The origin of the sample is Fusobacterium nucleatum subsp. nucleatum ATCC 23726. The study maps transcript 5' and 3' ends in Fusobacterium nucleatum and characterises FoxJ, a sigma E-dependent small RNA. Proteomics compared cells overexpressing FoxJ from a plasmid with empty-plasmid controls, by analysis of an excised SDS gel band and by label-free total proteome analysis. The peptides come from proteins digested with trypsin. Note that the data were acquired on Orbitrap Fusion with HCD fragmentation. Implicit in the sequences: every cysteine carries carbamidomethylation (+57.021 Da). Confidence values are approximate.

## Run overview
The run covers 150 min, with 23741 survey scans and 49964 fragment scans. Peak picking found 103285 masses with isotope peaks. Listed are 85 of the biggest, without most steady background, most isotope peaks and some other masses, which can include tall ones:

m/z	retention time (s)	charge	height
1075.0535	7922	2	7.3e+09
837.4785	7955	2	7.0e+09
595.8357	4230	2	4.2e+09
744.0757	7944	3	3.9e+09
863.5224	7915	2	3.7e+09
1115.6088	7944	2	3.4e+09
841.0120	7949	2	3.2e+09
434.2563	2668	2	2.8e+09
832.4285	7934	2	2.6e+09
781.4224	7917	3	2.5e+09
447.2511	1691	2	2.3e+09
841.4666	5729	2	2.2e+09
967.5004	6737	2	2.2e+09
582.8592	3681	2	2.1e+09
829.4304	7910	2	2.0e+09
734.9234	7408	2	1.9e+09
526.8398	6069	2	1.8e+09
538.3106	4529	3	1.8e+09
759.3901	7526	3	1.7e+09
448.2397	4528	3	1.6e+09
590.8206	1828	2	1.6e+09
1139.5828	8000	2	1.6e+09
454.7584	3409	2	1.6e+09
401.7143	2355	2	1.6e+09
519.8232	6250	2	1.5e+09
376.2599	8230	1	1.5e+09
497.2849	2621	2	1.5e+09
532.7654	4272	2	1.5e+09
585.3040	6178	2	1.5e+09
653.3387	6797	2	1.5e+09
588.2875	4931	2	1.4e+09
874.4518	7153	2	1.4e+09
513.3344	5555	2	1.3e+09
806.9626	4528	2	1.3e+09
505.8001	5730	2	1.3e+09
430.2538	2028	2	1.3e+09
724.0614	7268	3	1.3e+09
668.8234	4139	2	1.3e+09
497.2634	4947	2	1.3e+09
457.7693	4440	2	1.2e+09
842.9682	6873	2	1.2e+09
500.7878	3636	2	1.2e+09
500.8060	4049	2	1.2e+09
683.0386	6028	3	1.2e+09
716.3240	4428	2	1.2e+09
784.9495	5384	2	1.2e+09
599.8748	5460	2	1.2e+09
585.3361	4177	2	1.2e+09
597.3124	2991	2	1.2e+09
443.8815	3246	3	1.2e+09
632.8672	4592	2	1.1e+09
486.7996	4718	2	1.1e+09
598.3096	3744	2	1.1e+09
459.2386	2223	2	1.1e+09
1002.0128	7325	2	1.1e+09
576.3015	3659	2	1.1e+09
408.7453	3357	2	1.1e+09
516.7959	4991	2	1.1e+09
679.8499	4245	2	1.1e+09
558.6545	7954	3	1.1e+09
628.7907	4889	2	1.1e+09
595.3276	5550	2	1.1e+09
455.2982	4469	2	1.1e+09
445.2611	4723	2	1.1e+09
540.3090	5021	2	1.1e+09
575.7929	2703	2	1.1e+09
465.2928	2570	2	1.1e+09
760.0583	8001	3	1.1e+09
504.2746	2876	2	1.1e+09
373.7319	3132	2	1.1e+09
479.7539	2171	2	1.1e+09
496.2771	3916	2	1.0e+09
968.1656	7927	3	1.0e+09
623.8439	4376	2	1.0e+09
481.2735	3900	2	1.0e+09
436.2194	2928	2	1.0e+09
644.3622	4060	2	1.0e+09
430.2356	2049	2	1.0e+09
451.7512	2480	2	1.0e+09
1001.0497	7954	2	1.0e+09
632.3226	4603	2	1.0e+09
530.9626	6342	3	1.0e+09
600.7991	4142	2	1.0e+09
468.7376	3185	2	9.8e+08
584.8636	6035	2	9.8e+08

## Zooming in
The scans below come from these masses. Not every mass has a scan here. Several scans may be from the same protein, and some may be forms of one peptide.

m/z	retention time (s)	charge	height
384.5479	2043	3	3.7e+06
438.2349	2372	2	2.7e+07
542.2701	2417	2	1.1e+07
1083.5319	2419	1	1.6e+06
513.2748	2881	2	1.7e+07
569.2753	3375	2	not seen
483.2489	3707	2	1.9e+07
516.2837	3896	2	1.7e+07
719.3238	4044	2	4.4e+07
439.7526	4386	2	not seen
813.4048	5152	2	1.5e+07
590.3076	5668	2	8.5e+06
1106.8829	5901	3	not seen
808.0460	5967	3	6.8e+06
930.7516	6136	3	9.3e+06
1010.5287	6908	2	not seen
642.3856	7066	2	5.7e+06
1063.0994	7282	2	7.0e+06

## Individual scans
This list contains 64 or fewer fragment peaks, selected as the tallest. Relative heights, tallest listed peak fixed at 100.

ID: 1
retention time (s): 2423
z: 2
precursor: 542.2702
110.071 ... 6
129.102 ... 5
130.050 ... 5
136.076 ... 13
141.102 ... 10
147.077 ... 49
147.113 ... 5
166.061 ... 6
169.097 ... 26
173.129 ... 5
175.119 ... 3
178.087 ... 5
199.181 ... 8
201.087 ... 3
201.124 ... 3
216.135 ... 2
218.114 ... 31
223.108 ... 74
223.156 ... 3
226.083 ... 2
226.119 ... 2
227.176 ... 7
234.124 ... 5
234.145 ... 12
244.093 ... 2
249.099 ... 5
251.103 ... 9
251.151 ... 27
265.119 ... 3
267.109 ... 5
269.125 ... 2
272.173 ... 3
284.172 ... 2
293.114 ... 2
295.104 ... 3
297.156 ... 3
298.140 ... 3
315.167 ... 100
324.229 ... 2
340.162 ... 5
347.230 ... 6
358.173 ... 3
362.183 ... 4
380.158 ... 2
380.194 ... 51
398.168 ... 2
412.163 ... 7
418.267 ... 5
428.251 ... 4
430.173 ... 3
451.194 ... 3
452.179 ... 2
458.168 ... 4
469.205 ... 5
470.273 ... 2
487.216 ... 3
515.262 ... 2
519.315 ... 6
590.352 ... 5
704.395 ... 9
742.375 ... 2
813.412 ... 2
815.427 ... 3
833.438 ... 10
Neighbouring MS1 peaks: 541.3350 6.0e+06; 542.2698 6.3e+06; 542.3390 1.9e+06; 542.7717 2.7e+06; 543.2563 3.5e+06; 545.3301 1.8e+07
Assignment: SYENATAISK
Chance of being right: 0.99
From: dTMP kinase (tmk, D5RBS9)
Assigned peaks:
| m/z | ion |
|---|---|
| 223.11 | a2+ |
| 136.08 | immonium Y |
| 234.15 | y2+ |
| 833.44 | y8+ |
| 251.10 | b2+ |
| 704.40 | y7+ |
| 519.32 | y5+ |
| 347.23 | y3+ |
| 418.27 | y4+ |
| 129.10 | y1-H2O+ |
| 590.35 | y6+ |
| 147.11 | y1+ |
| 815.43 | y8-H2O+ |
| 358.17 | internal NATA |
| 216.14 | y2-H2O+ |

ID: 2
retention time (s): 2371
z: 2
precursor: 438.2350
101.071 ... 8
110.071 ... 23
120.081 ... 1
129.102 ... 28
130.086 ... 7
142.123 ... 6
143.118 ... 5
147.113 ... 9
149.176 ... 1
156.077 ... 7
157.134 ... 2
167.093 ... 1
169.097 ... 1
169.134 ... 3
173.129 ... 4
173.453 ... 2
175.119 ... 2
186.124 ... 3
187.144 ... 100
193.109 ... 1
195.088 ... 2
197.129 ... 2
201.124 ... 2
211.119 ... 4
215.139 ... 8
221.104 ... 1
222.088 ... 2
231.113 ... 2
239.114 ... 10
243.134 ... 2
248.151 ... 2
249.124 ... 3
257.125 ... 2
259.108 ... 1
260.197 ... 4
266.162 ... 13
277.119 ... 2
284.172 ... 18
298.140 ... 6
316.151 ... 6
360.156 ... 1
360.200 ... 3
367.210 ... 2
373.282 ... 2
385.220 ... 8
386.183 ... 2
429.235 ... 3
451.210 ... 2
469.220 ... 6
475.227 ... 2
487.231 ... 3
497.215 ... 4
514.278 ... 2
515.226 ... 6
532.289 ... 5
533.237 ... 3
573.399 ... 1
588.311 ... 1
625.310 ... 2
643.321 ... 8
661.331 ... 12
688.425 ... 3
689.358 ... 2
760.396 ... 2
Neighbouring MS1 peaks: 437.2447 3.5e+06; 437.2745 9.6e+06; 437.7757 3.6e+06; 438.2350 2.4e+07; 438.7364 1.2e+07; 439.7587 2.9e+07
Assignment: TIEFTHK
Chance of being right: 0.99
From: Phophatidylinositol-4-phosphate 5-kinase (HMPREF0397_0610, D5RBM5)
Assigned peaks:
| m/z | ion |
|---|---|
| 187.14 | a2+ |
| 129.10 | y1-H2O+ |
| 110.07 | immonium H |
| 284.17 | y2+ |
| 266.16 | y2-H2O+ |
| 661.33 | y5+ |
| 239.11 | internal TH |
| 147.11 | y1+ |
| 385.22 | y3+ |
| 643.32 | y5-H2O+ |
| 215.14 | b2+ |
| 130.09 | y1-NH3+ |
| 515.23 | internal EFTH |
| 532.29 | y4+ |
| 211.12 | internal TH-CO |
| 249.12 | internal FT |
| 429.24 | parent-H2O++ |
| 386.18 | internal FTH |
| 514.28 | y4-H2O+ |
| 197.13 | b2-H2O+ |
| 367.21 | y3-H2O+ |
| 243.13 | internal IE |
| 231.11 | internal FT-H2O |
| 277.12 | internal EF |
| 120.08 | immonium F |
| 221.10 | internal TH-H2O |
| 259.11 | internal EF-H2O |

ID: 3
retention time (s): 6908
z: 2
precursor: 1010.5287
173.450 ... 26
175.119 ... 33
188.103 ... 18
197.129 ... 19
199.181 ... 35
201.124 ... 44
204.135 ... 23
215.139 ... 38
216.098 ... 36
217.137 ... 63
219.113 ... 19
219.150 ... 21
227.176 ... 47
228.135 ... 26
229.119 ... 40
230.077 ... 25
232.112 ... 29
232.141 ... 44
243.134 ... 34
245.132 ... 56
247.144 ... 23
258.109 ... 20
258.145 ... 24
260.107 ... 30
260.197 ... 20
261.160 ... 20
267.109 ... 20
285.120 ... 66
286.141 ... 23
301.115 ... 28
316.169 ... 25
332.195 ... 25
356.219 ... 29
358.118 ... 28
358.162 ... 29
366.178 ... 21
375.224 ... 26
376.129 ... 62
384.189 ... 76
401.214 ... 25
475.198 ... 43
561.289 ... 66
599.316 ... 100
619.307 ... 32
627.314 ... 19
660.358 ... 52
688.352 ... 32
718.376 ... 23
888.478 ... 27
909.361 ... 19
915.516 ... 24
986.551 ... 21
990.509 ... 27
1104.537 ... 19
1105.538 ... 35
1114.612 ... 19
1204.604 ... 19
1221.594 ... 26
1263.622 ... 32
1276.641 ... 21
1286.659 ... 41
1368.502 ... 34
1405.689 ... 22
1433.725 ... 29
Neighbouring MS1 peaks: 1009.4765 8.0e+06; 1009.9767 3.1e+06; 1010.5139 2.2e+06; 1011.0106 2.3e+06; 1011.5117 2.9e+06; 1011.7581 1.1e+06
Assignment: no reliable match
Part of the spectrum fits: NTCVLFGDGAAAAIVGEVEK [z=2] - b2+ 216.10, y3+ 375.22, b3+ 376.13, b4+ 475.20, y5+ 561.29, y6+ 660.36, y9+ 915.52, y10+ 986.55, y12+ 1114.61, y14+ 1286.66, y15+ 1433.73

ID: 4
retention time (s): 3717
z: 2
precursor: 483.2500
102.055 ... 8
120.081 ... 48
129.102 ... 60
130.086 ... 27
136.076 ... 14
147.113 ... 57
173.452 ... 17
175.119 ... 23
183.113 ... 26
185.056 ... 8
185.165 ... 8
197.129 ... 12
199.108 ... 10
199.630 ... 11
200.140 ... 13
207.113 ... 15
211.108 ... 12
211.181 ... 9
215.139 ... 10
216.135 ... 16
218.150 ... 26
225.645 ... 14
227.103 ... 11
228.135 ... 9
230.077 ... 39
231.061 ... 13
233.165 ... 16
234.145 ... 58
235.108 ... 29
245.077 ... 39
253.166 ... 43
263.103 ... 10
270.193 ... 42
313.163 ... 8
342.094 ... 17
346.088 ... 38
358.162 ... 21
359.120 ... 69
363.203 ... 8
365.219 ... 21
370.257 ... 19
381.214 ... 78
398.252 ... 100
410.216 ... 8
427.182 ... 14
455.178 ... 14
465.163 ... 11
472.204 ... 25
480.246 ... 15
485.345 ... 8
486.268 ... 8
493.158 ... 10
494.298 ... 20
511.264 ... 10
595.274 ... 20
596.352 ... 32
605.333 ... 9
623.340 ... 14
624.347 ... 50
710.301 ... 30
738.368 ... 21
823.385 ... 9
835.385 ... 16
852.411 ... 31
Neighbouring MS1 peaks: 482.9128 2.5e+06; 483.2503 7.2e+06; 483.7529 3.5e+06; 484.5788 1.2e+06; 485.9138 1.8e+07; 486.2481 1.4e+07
Assignment: INDEIFSK
Chance of being right: 0.99
From: dTMP kinase (tmk, D5RBS9)
Assigned peaks:
| m/z | ion |
|---|---|
| 381.21 | y3+ |
| 359.12 | internal NDE |
| 129.10 | y1-H2O+ |
| 234.15 | y2+ |
| 147.11 | y1+ |
| 120.08 | immonium F |
| 852.41 | y7+ |
| 130.09 | y1-NH3+ |
| 472.20 | b4+ |
| 358.16 | internal DEI |
| 738.37 | y6+ |
| 494.30 | y4+ |
| 835.39 | y7-NH3+ |
| 216.14 | y2-H2O+ |
| 623.34 | y5+ |
| 455.18 | b4-NH3+ |
| 200.14 | a2+ |
| 211.11 | b2-NH3+ |
| 605.33 | y5-H2O+ |
| 228.14 | b2+ |
| 102.06 | immonium E |
| 363.20 | y3-H2O+ |

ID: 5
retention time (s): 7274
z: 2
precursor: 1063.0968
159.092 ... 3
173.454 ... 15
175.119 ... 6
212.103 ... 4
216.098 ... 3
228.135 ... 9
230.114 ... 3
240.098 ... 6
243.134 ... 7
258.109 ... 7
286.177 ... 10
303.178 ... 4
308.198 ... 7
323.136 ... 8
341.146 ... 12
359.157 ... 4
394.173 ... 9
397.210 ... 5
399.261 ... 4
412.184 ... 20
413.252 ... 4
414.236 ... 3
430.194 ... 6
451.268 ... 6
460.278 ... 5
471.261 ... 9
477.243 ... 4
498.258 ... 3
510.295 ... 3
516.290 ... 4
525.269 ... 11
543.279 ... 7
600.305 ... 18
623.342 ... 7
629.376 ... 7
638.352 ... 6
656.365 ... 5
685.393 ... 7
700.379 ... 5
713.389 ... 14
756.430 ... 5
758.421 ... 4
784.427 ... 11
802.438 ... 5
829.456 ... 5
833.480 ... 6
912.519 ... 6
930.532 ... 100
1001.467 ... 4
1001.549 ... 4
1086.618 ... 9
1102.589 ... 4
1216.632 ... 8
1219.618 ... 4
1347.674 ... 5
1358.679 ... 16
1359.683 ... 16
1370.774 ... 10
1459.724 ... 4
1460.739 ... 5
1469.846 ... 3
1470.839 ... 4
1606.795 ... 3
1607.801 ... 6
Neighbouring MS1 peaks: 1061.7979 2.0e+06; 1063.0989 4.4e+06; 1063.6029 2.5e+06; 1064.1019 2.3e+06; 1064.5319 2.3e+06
Assignment: EQTALLVGGGIGVPPLYELAK
Chance of being right: 0.99
From: Dihydroorotate dehydrogenase B (NAD(+)), electron transfer subunit (pyrK, P58884)
Assigned peaks:
| m/z | ion |
|---|---|
| 930.53 | y8+ |
| 412.18 | b4-H2O+ |
| 600.31 | internal PPLYE |
| 713.39 | internal PPLYEL |
| 341.15 | b3-H2O+ |
| 525.27 | b5-H2O+ |
| 1370.77 | y14+ |
| 286.18 | internal TAL |
| 471.26 | internal PPLY |
| 1086.62 | y10+ |
| 543.28 | b5+ |
| 308.20 | internal PPL |
| 258.11 | b2+ |
| 623.34 | y5+ |
| 243.13 | internal EL |
| 833.48 | y7+ |
| 240.10 | b2-H2O+ |
| 638.35 | b6-H2O+ |
| 430.19 | b4+ |
| 912.52 | y8-H2O+ |
| 460.28 | y4+ |
| 656.37 | b6+ |
| 399.26 | internal TALL |
| 1470.84 | y15+ 13C |
| 359.16 | b3+ |
| 230.11 | a2+ |
| 1469.85 | y15+ |
| 414.24 | internal QTAL |
Apparently also in the isolation window: INVTGANSTGVYNTGEFLMNTATAEINVAGR [z=3] - y1+ 175.12, b2+ 228.14, y3+ 303.18, y5+ 516.29, y6+ 629.38, y7+ 758.42, y8+ 829.46, y11+ 1102.59, y12+ 1216.63, y13+ 1347.67

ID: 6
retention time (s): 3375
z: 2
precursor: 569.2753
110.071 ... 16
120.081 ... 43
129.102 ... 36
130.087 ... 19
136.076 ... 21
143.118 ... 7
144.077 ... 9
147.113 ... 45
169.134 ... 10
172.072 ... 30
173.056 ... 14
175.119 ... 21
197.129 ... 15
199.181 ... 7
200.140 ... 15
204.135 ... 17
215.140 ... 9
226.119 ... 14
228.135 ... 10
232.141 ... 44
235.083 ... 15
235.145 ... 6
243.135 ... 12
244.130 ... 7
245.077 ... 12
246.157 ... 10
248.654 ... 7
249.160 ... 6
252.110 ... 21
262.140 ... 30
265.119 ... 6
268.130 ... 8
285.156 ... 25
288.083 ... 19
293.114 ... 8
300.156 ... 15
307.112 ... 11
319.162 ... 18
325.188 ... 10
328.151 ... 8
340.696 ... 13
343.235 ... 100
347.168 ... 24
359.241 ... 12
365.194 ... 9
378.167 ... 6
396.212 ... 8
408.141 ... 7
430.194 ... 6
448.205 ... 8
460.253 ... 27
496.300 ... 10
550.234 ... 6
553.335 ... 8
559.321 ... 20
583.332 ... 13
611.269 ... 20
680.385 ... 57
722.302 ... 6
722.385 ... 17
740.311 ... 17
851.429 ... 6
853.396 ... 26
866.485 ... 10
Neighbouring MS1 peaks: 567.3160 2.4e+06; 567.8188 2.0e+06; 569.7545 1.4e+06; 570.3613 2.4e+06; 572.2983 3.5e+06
Assignment: NGIIEYEDGK
Chance of being right: 0.99
From: Phophatidylinositol-4-phosphate 5-kinase (HMPREF0397_0610, D5RBM5)
Assigned peaks:
| m/z | ion |
|---|---|
| 147.11 | y1+ |
| 129.10 | y1-H2O+ |
| 172.07 | b2+ |
| 853.40 | y7+ |
| 285.16 | b3+ |
| 136.08 | immonium Y |
| 611.27 | y5+ |
| 130.09 | y1-NH3+ |
| 319.16 | y3+ |
| 740.31 | y6+ |
| 204.14 | y2+ |
| 144.08 | a2+ |
| 448.21 | y4+ |
| 268.13 | b3-NH3+ |
| 408.14 | internal YED |
| 430.19 | y4-H2O+ |
| 722.30 | y6-H2O+ |

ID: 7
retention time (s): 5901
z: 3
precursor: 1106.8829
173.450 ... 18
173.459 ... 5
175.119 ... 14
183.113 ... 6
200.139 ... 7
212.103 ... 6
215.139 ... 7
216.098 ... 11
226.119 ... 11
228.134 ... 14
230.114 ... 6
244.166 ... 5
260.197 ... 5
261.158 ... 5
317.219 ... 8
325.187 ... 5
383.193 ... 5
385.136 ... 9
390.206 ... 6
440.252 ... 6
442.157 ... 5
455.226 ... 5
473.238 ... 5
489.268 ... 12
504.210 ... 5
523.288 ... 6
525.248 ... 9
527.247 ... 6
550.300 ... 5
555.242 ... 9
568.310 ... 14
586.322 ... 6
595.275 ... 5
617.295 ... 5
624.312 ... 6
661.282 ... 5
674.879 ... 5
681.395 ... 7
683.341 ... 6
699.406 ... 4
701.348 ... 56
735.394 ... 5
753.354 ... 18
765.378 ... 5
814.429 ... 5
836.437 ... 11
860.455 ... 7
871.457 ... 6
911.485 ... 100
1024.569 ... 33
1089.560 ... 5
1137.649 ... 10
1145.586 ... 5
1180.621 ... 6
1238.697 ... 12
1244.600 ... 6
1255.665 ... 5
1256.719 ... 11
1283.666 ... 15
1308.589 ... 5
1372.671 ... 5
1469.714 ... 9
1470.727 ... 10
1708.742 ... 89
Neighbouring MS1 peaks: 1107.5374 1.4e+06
Assignment: not identified

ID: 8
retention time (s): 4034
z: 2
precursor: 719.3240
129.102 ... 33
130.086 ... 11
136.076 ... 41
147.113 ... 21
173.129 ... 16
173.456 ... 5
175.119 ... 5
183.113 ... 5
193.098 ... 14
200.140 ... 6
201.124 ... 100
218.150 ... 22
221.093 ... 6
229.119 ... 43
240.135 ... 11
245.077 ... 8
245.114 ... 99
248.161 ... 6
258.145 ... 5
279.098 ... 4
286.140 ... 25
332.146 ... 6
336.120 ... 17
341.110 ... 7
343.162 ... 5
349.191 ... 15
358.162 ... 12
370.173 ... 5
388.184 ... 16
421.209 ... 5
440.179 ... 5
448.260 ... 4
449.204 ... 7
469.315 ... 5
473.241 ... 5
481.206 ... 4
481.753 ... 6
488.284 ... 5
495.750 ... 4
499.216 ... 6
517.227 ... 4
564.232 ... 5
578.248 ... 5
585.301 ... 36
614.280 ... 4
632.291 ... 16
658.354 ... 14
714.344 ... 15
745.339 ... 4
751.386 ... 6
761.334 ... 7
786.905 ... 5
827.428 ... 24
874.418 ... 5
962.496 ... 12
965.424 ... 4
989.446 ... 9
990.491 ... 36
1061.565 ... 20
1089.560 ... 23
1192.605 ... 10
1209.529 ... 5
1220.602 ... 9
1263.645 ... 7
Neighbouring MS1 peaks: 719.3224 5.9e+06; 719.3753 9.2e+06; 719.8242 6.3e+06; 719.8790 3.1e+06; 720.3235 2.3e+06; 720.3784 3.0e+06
Assignment: unidentified
Part of the spectrum fits: ALREDELYVMAK [z=2] - y1+ 147.11, y2+ 218.15, y3+ 349.19, y4+ 448.26, b5+ 585.30, b6+ 714.34, b7+ 827.43, b8+ 990.49, b9+ 1089.56, b10+ 1220.60

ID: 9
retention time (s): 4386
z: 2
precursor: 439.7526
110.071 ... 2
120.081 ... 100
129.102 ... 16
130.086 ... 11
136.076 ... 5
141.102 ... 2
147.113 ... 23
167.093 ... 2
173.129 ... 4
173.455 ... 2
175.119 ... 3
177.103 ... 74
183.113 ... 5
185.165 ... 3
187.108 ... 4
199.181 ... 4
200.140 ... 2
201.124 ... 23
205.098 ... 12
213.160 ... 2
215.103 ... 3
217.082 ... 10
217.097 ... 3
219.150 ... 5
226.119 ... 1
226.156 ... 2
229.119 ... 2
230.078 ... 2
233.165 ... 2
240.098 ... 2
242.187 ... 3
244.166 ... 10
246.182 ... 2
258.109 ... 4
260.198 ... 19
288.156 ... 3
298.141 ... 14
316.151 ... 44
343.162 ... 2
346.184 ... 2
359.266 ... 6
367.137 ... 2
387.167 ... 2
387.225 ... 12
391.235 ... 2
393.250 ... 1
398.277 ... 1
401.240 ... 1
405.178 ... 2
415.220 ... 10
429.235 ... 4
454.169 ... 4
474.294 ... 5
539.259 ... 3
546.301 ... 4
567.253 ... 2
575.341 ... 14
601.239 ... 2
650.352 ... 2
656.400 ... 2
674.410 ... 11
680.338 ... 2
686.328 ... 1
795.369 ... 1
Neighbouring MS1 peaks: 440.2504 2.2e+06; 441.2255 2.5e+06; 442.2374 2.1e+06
Assignment: GFVTDVIK
Chance of being right: 0.99
From: Dihydroorotate dehydrogenase B (NAD(+)), electron transfer subunit (pyrK, P58884)
Assigned peaks:
| m/z | ion |
|---|---|
| 120.08 | immonium F |
| 177.10 | a2+ |
| 316.15 | internal VTD |
| 147.11 | y1+ |
| 201.12 | internal VT |
| 260.20 | y2+ |
| 129.10 | y1-H2O+ |
| 575.34 | y5+ |
| 298.14 | internal VTD-H2O |
| 205.10 | b2+ |
| 130.09 | y1-NH3+ |
| 674.41 | y6+ |
| 217.08 | internal TD |
| 415.22 | internal VTDV |
| 359.27 | y3+ |
| 474.29 | y4+ |
| 183.11 | internal VT-H2O |
| 187.11 | internal DV-CO |
| 173.13 | internal VT-CO |
| 429.24 | internal TDVI |
| 185.17 | internal VI-CO |
| 215.10 | internal DV |
| 242.19 | y2-H2O+ |
| 213.16 | internal VI |
| 656.40 | y6-H2O+ |

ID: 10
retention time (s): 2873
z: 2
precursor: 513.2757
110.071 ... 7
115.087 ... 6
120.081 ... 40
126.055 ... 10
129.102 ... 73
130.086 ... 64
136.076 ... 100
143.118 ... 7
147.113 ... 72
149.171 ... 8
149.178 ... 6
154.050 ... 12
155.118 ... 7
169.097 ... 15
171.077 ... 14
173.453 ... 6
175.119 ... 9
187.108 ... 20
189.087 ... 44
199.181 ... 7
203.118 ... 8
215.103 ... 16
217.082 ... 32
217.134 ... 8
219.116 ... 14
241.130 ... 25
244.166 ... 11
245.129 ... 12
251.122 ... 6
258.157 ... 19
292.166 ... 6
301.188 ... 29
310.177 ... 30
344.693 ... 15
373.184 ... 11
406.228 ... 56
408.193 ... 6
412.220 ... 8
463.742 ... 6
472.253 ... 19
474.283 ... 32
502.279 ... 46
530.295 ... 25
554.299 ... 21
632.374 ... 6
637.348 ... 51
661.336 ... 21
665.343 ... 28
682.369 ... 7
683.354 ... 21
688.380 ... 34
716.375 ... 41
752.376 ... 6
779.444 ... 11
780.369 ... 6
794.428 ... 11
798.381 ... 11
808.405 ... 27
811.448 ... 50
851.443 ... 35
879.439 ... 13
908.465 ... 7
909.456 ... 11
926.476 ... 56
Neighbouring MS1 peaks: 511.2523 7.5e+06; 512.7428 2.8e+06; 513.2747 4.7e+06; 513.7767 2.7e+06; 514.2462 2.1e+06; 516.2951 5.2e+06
Assignment: VDTRPFYK
Chance of being right: 0.99
From: Phophatidylinositol-4-phosphate 5-kinase (HMPREF0397_0610, D5RBM5)
Assigned peaks:
| m/z | ion |
|---|---|
| 136.08 | immonium Y |
| 129.10 | y1-H2O+ |
| 147.11 | y1+ |
| 130.09 | y1-NH3+ |
| 406.23 | y6++ |
| 926.48 | y7+ |
| 811.45 | y6+ |
| 502.28 | internal TRPF |
| 189.09 | internal DT-CO |
| 716.38 | b6+ |
| 120.08 | immonium F |
| 851.44 | a7+ |
| 688.38 | a6+ |
| 217.08 | internal DT |
| 310.18 | y2+ |
| 554.30 | y4+ |
| 187.11 | a2+ |
| 472.25 | b4+ |
| 258.16 | internal TR |
| 215.10 | b2+ |
| 879.44 | b7+ |
| 245.13 | internal PF |
| 909.46 | y7-NH3+ |
| 794.43 | y6-NH3+ |
| 373.18 | internal DTR |
| 217.13 | internal PF-CO |
| 908.47 | y7-H2O+ |
| 408.19 | internal PFY |
| 463.74 | y7++ |
| 292.17 | y2-H2O+ |

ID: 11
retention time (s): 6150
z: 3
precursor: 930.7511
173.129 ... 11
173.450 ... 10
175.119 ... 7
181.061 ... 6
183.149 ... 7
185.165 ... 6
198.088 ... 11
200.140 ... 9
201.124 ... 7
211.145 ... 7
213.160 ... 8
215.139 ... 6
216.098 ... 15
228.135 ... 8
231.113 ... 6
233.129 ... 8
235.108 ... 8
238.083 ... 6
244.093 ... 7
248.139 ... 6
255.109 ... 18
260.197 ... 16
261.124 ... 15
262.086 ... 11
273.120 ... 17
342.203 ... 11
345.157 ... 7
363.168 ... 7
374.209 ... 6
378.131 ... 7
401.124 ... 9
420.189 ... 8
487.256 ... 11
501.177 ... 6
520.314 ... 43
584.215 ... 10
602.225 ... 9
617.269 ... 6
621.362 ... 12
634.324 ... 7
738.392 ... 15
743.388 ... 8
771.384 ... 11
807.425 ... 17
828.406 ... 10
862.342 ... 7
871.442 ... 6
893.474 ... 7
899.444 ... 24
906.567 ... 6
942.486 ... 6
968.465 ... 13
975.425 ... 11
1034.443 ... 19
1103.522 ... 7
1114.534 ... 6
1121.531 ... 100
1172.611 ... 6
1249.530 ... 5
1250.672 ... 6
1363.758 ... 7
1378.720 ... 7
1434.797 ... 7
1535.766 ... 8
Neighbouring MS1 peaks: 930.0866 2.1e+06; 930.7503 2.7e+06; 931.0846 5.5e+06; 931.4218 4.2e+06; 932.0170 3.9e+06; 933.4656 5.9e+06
Assignment: SGHETEAGSFEFCN(deam)EVLYENLNIK via the M+2 peak
Chance of being right: 0.40
Alternative assignments: ESFAGYVMNKTTFDNWQFTQGYR (prob. 0.15); SGHETEAGSFEFCNEVLYENLNIK via the M+3 peak (prob. 0.10)
From: Phophatidylinositol-4-phosphate 5-kinase (HMPREF0397_0610, D5RBM5), if the peptide is right
Assigned peaks, taking the likeliest candidate:
| m/z | ion |
|---|---|
| 260.20 | y2+ |
| 893.47 | y7+ |

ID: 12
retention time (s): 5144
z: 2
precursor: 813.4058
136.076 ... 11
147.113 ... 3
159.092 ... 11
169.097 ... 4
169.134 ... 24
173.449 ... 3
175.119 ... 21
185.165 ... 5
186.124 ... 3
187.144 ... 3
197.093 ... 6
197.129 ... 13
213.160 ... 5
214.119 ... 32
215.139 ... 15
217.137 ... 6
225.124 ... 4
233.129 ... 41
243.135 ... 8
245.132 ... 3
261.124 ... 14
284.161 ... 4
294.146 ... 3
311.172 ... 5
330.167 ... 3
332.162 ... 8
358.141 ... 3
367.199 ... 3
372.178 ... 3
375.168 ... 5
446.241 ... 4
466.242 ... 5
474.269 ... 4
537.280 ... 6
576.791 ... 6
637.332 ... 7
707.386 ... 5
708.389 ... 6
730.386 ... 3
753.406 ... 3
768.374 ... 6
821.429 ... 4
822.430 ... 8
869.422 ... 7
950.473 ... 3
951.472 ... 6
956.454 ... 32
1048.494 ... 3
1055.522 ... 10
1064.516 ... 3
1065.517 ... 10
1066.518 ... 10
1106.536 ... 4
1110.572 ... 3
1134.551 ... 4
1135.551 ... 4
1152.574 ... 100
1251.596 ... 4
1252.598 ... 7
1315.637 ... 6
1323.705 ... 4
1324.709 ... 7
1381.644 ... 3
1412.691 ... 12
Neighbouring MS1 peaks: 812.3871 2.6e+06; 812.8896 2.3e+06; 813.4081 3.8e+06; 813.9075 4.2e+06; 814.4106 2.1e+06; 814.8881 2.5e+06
Assignment: VNPYPVSTMYAIDR
Chance of being right: 0.99
From: dTMP kinase (tmk, D5RBS9)
Assigned peaks:
| m/z | ion |
|---|---|
| 1152.57 | y10+ |
| 233.13 | internal PY-CO |
| 956.45 | y8+ |
| 214.12 | b2+ |
| 169.13 | internal PV-CO |
| 175.12 | y1+ |
| 261.12 | internal PY |
| 197.13 | internal PV |
| 1412.69 | y12+ |
| 136.08 | immonium Y |
| 1055.52 | y9+ |
| 869.42 | y7+ |
| 637.33 | y5+ |
| 576.79 | y10++ |
| 197.09 | b2-NH3+ |
| 1315.64 | y11+ |
| 768.37 | y6+ |
| 311.17 | b3+ |
| 375.17 | internal NPY |
| 1135.55 | y10-NH3+ |
| 284.16 | internal PVS |
| 474.27 | y4+ |
| 294.15 | b3-NH3+ |
| 186.12 | a2+ |

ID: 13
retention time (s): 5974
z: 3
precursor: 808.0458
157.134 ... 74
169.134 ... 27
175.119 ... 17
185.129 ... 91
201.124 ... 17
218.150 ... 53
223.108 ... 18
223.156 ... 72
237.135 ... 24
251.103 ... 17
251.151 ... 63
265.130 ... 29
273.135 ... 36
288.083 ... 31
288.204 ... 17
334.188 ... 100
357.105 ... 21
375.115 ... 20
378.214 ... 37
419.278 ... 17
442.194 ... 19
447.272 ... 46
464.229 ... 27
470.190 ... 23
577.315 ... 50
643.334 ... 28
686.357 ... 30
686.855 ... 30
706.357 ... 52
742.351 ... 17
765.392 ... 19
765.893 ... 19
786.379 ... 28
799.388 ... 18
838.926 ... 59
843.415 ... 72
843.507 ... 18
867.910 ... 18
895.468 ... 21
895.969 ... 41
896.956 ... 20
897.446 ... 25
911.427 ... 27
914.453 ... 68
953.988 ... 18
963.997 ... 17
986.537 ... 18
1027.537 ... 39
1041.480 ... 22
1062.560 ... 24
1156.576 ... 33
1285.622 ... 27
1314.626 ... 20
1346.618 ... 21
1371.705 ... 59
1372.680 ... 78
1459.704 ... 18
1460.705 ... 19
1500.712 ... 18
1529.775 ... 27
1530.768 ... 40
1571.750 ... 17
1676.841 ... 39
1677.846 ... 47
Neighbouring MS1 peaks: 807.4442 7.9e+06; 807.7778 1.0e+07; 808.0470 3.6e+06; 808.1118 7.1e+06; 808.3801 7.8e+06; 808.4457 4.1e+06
Assignment: none found

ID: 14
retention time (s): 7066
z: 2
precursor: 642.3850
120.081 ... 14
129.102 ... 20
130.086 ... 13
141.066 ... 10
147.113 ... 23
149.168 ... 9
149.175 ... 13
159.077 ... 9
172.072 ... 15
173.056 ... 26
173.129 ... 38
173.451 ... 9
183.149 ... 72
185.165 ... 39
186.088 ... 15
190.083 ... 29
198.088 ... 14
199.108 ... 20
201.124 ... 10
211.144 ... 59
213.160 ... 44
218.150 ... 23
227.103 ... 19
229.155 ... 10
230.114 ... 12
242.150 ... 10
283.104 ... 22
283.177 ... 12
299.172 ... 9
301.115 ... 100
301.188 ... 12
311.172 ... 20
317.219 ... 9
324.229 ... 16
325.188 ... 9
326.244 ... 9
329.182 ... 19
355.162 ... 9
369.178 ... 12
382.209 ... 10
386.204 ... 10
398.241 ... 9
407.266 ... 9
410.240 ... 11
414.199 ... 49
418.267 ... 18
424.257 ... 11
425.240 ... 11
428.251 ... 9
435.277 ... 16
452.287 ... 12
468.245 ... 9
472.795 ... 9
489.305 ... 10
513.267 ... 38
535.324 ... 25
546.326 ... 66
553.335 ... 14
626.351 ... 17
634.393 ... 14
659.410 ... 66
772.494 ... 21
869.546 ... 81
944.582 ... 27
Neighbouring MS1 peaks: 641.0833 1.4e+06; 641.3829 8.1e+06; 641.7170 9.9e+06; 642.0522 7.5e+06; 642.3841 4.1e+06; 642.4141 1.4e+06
Assignment: IPEPDIVIFLK
Chance of being right: 0.90
From: dTMP kinase (tmk, D5RBS9)
Assigned peaks:
| m/z | ion |
|---|---|
| 183.15 | a2+ |
| 211.14 | b2+ |
| 944.58 | y8+ |
| 147.11 | y1+ |
| 129.10 | y1-H2O+ |
| 120.08 | immonium F |
| 130.09 | y1-NH3+ |
| 472.80 | y8++ |
| 407.27 | y3+ |
Apparently also in the isolation window: DGQIVIVGTGLPLIGATVAK [z=3] - b2+ 173.06, y2+ 218.15, b3+ 301.12, y3+ 317.22, b4+ 414.20, y4+ 418.27, y5+ 489.31, b5+ 513.27, y6+ 546.33, b6+ 626.35, y7+ 659.41, y8+ 772.49, y9+ 869.55

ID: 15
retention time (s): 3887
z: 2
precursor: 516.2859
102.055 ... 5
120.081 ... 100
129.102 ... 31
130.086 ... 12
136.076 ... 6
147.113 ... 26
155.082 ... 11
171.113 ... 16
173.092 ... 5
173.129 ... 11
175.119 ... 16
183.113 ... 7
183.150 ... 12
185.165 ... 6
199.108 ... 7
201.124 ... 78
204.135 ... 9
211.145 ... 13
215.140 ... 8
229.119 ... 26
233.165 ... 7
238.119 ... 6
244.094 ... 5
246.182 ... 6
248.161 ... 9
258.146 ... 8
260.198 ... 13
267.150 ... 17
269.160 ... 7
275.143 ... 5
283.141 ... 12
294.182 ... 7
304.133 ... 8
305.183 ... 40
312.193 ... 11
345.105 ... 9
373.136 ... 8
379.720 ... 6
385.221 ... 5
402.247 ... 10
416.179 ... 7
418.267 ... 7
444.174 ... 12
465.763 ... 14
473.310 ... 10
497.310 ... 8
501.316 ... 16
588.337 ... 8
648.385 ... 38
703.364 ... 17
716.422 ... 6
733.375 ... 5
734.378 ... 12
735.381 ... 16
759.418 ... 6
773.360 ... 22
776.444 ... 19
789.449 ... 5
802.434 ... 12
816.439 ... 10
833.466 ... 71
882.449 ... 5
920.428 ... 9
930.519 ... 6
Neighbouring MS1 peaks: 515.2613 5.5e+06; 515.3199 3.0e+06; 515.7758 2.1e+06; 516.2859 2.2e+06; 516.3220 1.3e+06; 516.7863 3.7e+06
Assignment: TPGQFVNIR
Chance of being right: 0.99
From: Dihydroorotate dehydrogenase B (NAD(+)), electron transfer subunit (pyrK, P58884)
Assigned peaks:
| m/z | ion |
|---|---|
| 120.08 | immonium F |
| 833.47 | y7+ |
| 648.39 | y5+ |
| 776.44 | y6+ |
| 501.32 | y4+ |
| 171.11 | a2+ |
| 175.12 | y1+ |
| 465.76 | y8++ |
| 283.14 | internal PGQ |
| 402.25 | y3+ |
| 816.44 | y7-NH3+ |
| 199.11 | b2+ |
| 930.52 | y8+ |
| 238.12 | b3-H2O+ |
| 759.42 | y6-NH3+ |
| 385.22 | y3-NH3+ |

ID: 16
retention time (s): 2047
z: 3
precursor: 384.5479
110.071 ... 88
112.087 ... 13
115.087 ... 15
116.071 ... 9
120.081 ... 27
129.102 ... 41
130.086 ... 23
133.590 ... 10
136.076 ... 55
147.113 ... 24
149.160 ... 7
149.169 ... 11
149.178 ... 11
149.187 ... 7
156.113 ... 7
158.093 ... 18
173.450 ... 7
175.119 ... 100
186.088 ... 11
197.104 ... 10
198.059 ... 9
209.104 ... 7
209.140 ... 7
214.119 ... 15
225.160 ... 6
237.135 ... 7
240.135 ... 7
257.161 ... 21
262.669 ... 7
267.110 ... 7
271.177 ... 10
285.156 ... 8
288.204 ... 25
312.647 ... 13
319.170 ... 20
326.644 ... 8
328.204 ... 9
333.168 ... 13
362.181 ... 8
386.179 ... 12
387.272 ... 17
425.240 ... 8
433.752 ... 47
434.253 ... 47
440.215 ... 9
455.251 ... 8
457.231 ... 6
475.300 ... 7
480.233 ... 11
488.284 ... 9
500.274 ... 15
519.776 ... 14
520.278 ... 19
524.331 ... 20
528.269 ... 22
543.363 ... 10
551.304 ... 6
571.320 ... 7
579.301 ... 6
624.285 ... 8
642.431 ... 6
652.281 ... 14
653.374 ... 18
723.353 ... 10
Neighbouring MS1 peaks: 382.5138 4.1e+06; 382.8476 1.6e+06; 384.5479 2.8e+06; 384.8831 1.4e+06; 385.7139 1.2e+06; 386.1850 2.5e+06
Assignment: IGDGREHVLR
Chance of being right: 0.99
From: Dihydroorotate dehydrogenase B (NAD(+)), electron transfer subunit (pyrK, P58884)
Assigned peaks:
| m/z | ion |
|---|---|
| 175.12 | y1+ |
| 110.07 | immonium H |
| 434.25 | y7++ 13C |
| 433.75 | y7++ |
| 288.20 | y2+ |
| 524.33 | y4+ |
| 653.37 | y5+ |
| 158.09 | y1-NH3+ |
| 387.27 | y3+ |
| 519.78 | y9++ |
| 112.09 | immonium R-NH3 |
| 386.18 | internal GDGR |
| 480.23 | internal GREH |
| 271.18 | y2-NH3+ |
| 425.24 | y7-NH3++ |
| 262.67 | y4++ |

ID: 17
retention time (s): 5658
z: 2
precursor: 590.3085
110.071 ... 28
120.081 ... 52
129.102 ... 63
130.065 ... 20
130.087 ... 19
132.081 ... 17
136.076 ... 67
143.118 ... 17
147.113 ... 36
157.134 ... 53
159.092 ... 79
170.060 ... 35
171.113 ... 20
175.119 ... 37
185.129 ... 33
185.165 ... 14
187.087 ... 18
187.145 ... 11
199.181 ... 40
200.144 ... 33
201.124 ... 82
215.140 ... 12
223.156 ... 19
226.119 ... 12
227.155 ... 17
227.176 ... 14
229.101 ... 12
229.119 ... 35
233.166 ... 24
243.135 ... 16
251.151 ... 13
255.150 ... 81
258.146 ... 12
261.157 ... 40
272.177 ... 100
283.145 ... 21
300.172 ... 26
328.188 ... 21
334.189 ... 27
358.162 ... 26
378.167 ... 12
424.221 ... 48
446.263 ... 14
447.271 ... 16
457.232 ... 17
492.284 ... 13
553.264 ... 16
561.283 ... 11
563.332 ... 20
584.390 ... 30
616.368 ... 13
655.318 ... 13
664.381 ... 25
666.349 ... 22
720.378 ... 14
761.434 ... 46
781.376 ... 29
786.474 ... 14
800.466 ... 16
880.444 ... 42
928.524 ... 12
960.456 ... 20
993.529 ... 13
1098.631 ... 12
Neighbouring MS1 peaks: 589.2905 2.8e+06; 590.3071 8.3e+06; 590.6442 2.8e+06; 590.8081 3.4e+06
Assignment: WLVDLEYNK
Chance of being right: 0.99
From: dTMP kinase (tmk, D5RBS9)
Assigned peaks:
| m/z | ion |
|---|---|
| 272.18 | a2+ |
| 159.09 | immonium W |
| 136.08 | immonium Y |
| 129.10 | y1-H2O+ |
| 424.22 | y3+ |
| 880.44 | y7+ |
| 261.16 | y2+ |
| 147.11 | y1+ |
| 781.38 | y6+ |
| 358.16 | internal DLE |
| 300.17 | b2+ |
| 666.35 | y5+ |
| 328.19 | internal LVD |
| 130.09 | y1-NH3+ |
| 457.23 | internal VDLE |
| 553.26 | y4+ |
| 993.53 | y8+ |

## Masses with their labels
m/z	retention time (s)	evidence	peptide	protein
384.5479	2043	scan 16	IGDGREHVLR	pyrK
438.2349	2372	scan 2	TIEFTHK	Phophatidylinositol-4-phosphate 5-kinase (D5RBM5)
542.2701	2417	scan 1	SYENATAISK	tmk
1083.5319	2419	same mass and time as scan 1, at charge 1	SYENATAISK	tmk
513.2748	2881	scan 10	VDTRPFYK	Phophatidylinositol-4-phosphate 5-kinase (D5RBM5)
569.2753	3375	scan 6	NGIIEYEDGK	Phophatidylinositol-4-phosphate 5-kinase (D5RBM5)
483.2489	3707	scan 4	INDEIFSK	tmk
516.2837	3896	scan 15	TPGQFVNIR	pyrK
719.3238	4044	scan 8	unlabelled	-
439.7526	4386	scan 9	GFVTDVIK	pyrK
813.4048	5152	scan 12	VNPYPVSTMYAIDR	tmk
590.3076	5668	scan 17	WLVDLEYNK	tmk
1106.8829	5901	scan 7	unlabelled	-
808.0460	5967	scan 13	unlabelled	-
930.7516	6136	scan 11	SGHETEAGSFEFCN(deam)EVLYENLNIK via the M+2 peak (only a guess)	Phophatidylinositol-4-phosphate 5-kinase (D5RBM5), if the peptide is right
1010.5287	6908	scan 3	unlabelled	-
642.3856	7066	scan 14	IPEPDIVIFLK	tmk
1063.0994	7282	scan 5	EQTALLVGGGIGVPPLYELAK	pyrK

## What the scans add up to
- Scans 1, 4, 12, 14 and 17: 5 peptides of dTMP kinase (tmk, D5RBS9). These scans cover residues 64-77, 124-132, 135-145, 181-190 and 211-218 of its 225 residues.
- Scans 2, 6 and 10: 3 peptides of Phophatidylinositol-4-phosphate 5-kinase (HMPREF0397_0610, D5RBM5). These scans cover residues 83-90 and 198-214 of its 314 residues. Scan 11 may belong here too.
- Scans 5, 9, 15 and 16: 4 peptides of Dihydroorotate dehydrogenase B (NAD(+)), electron transfer subunit (pyrK, P58884). These scans cover residues 33-51, 107-127 and 173-180 of its 259 residues.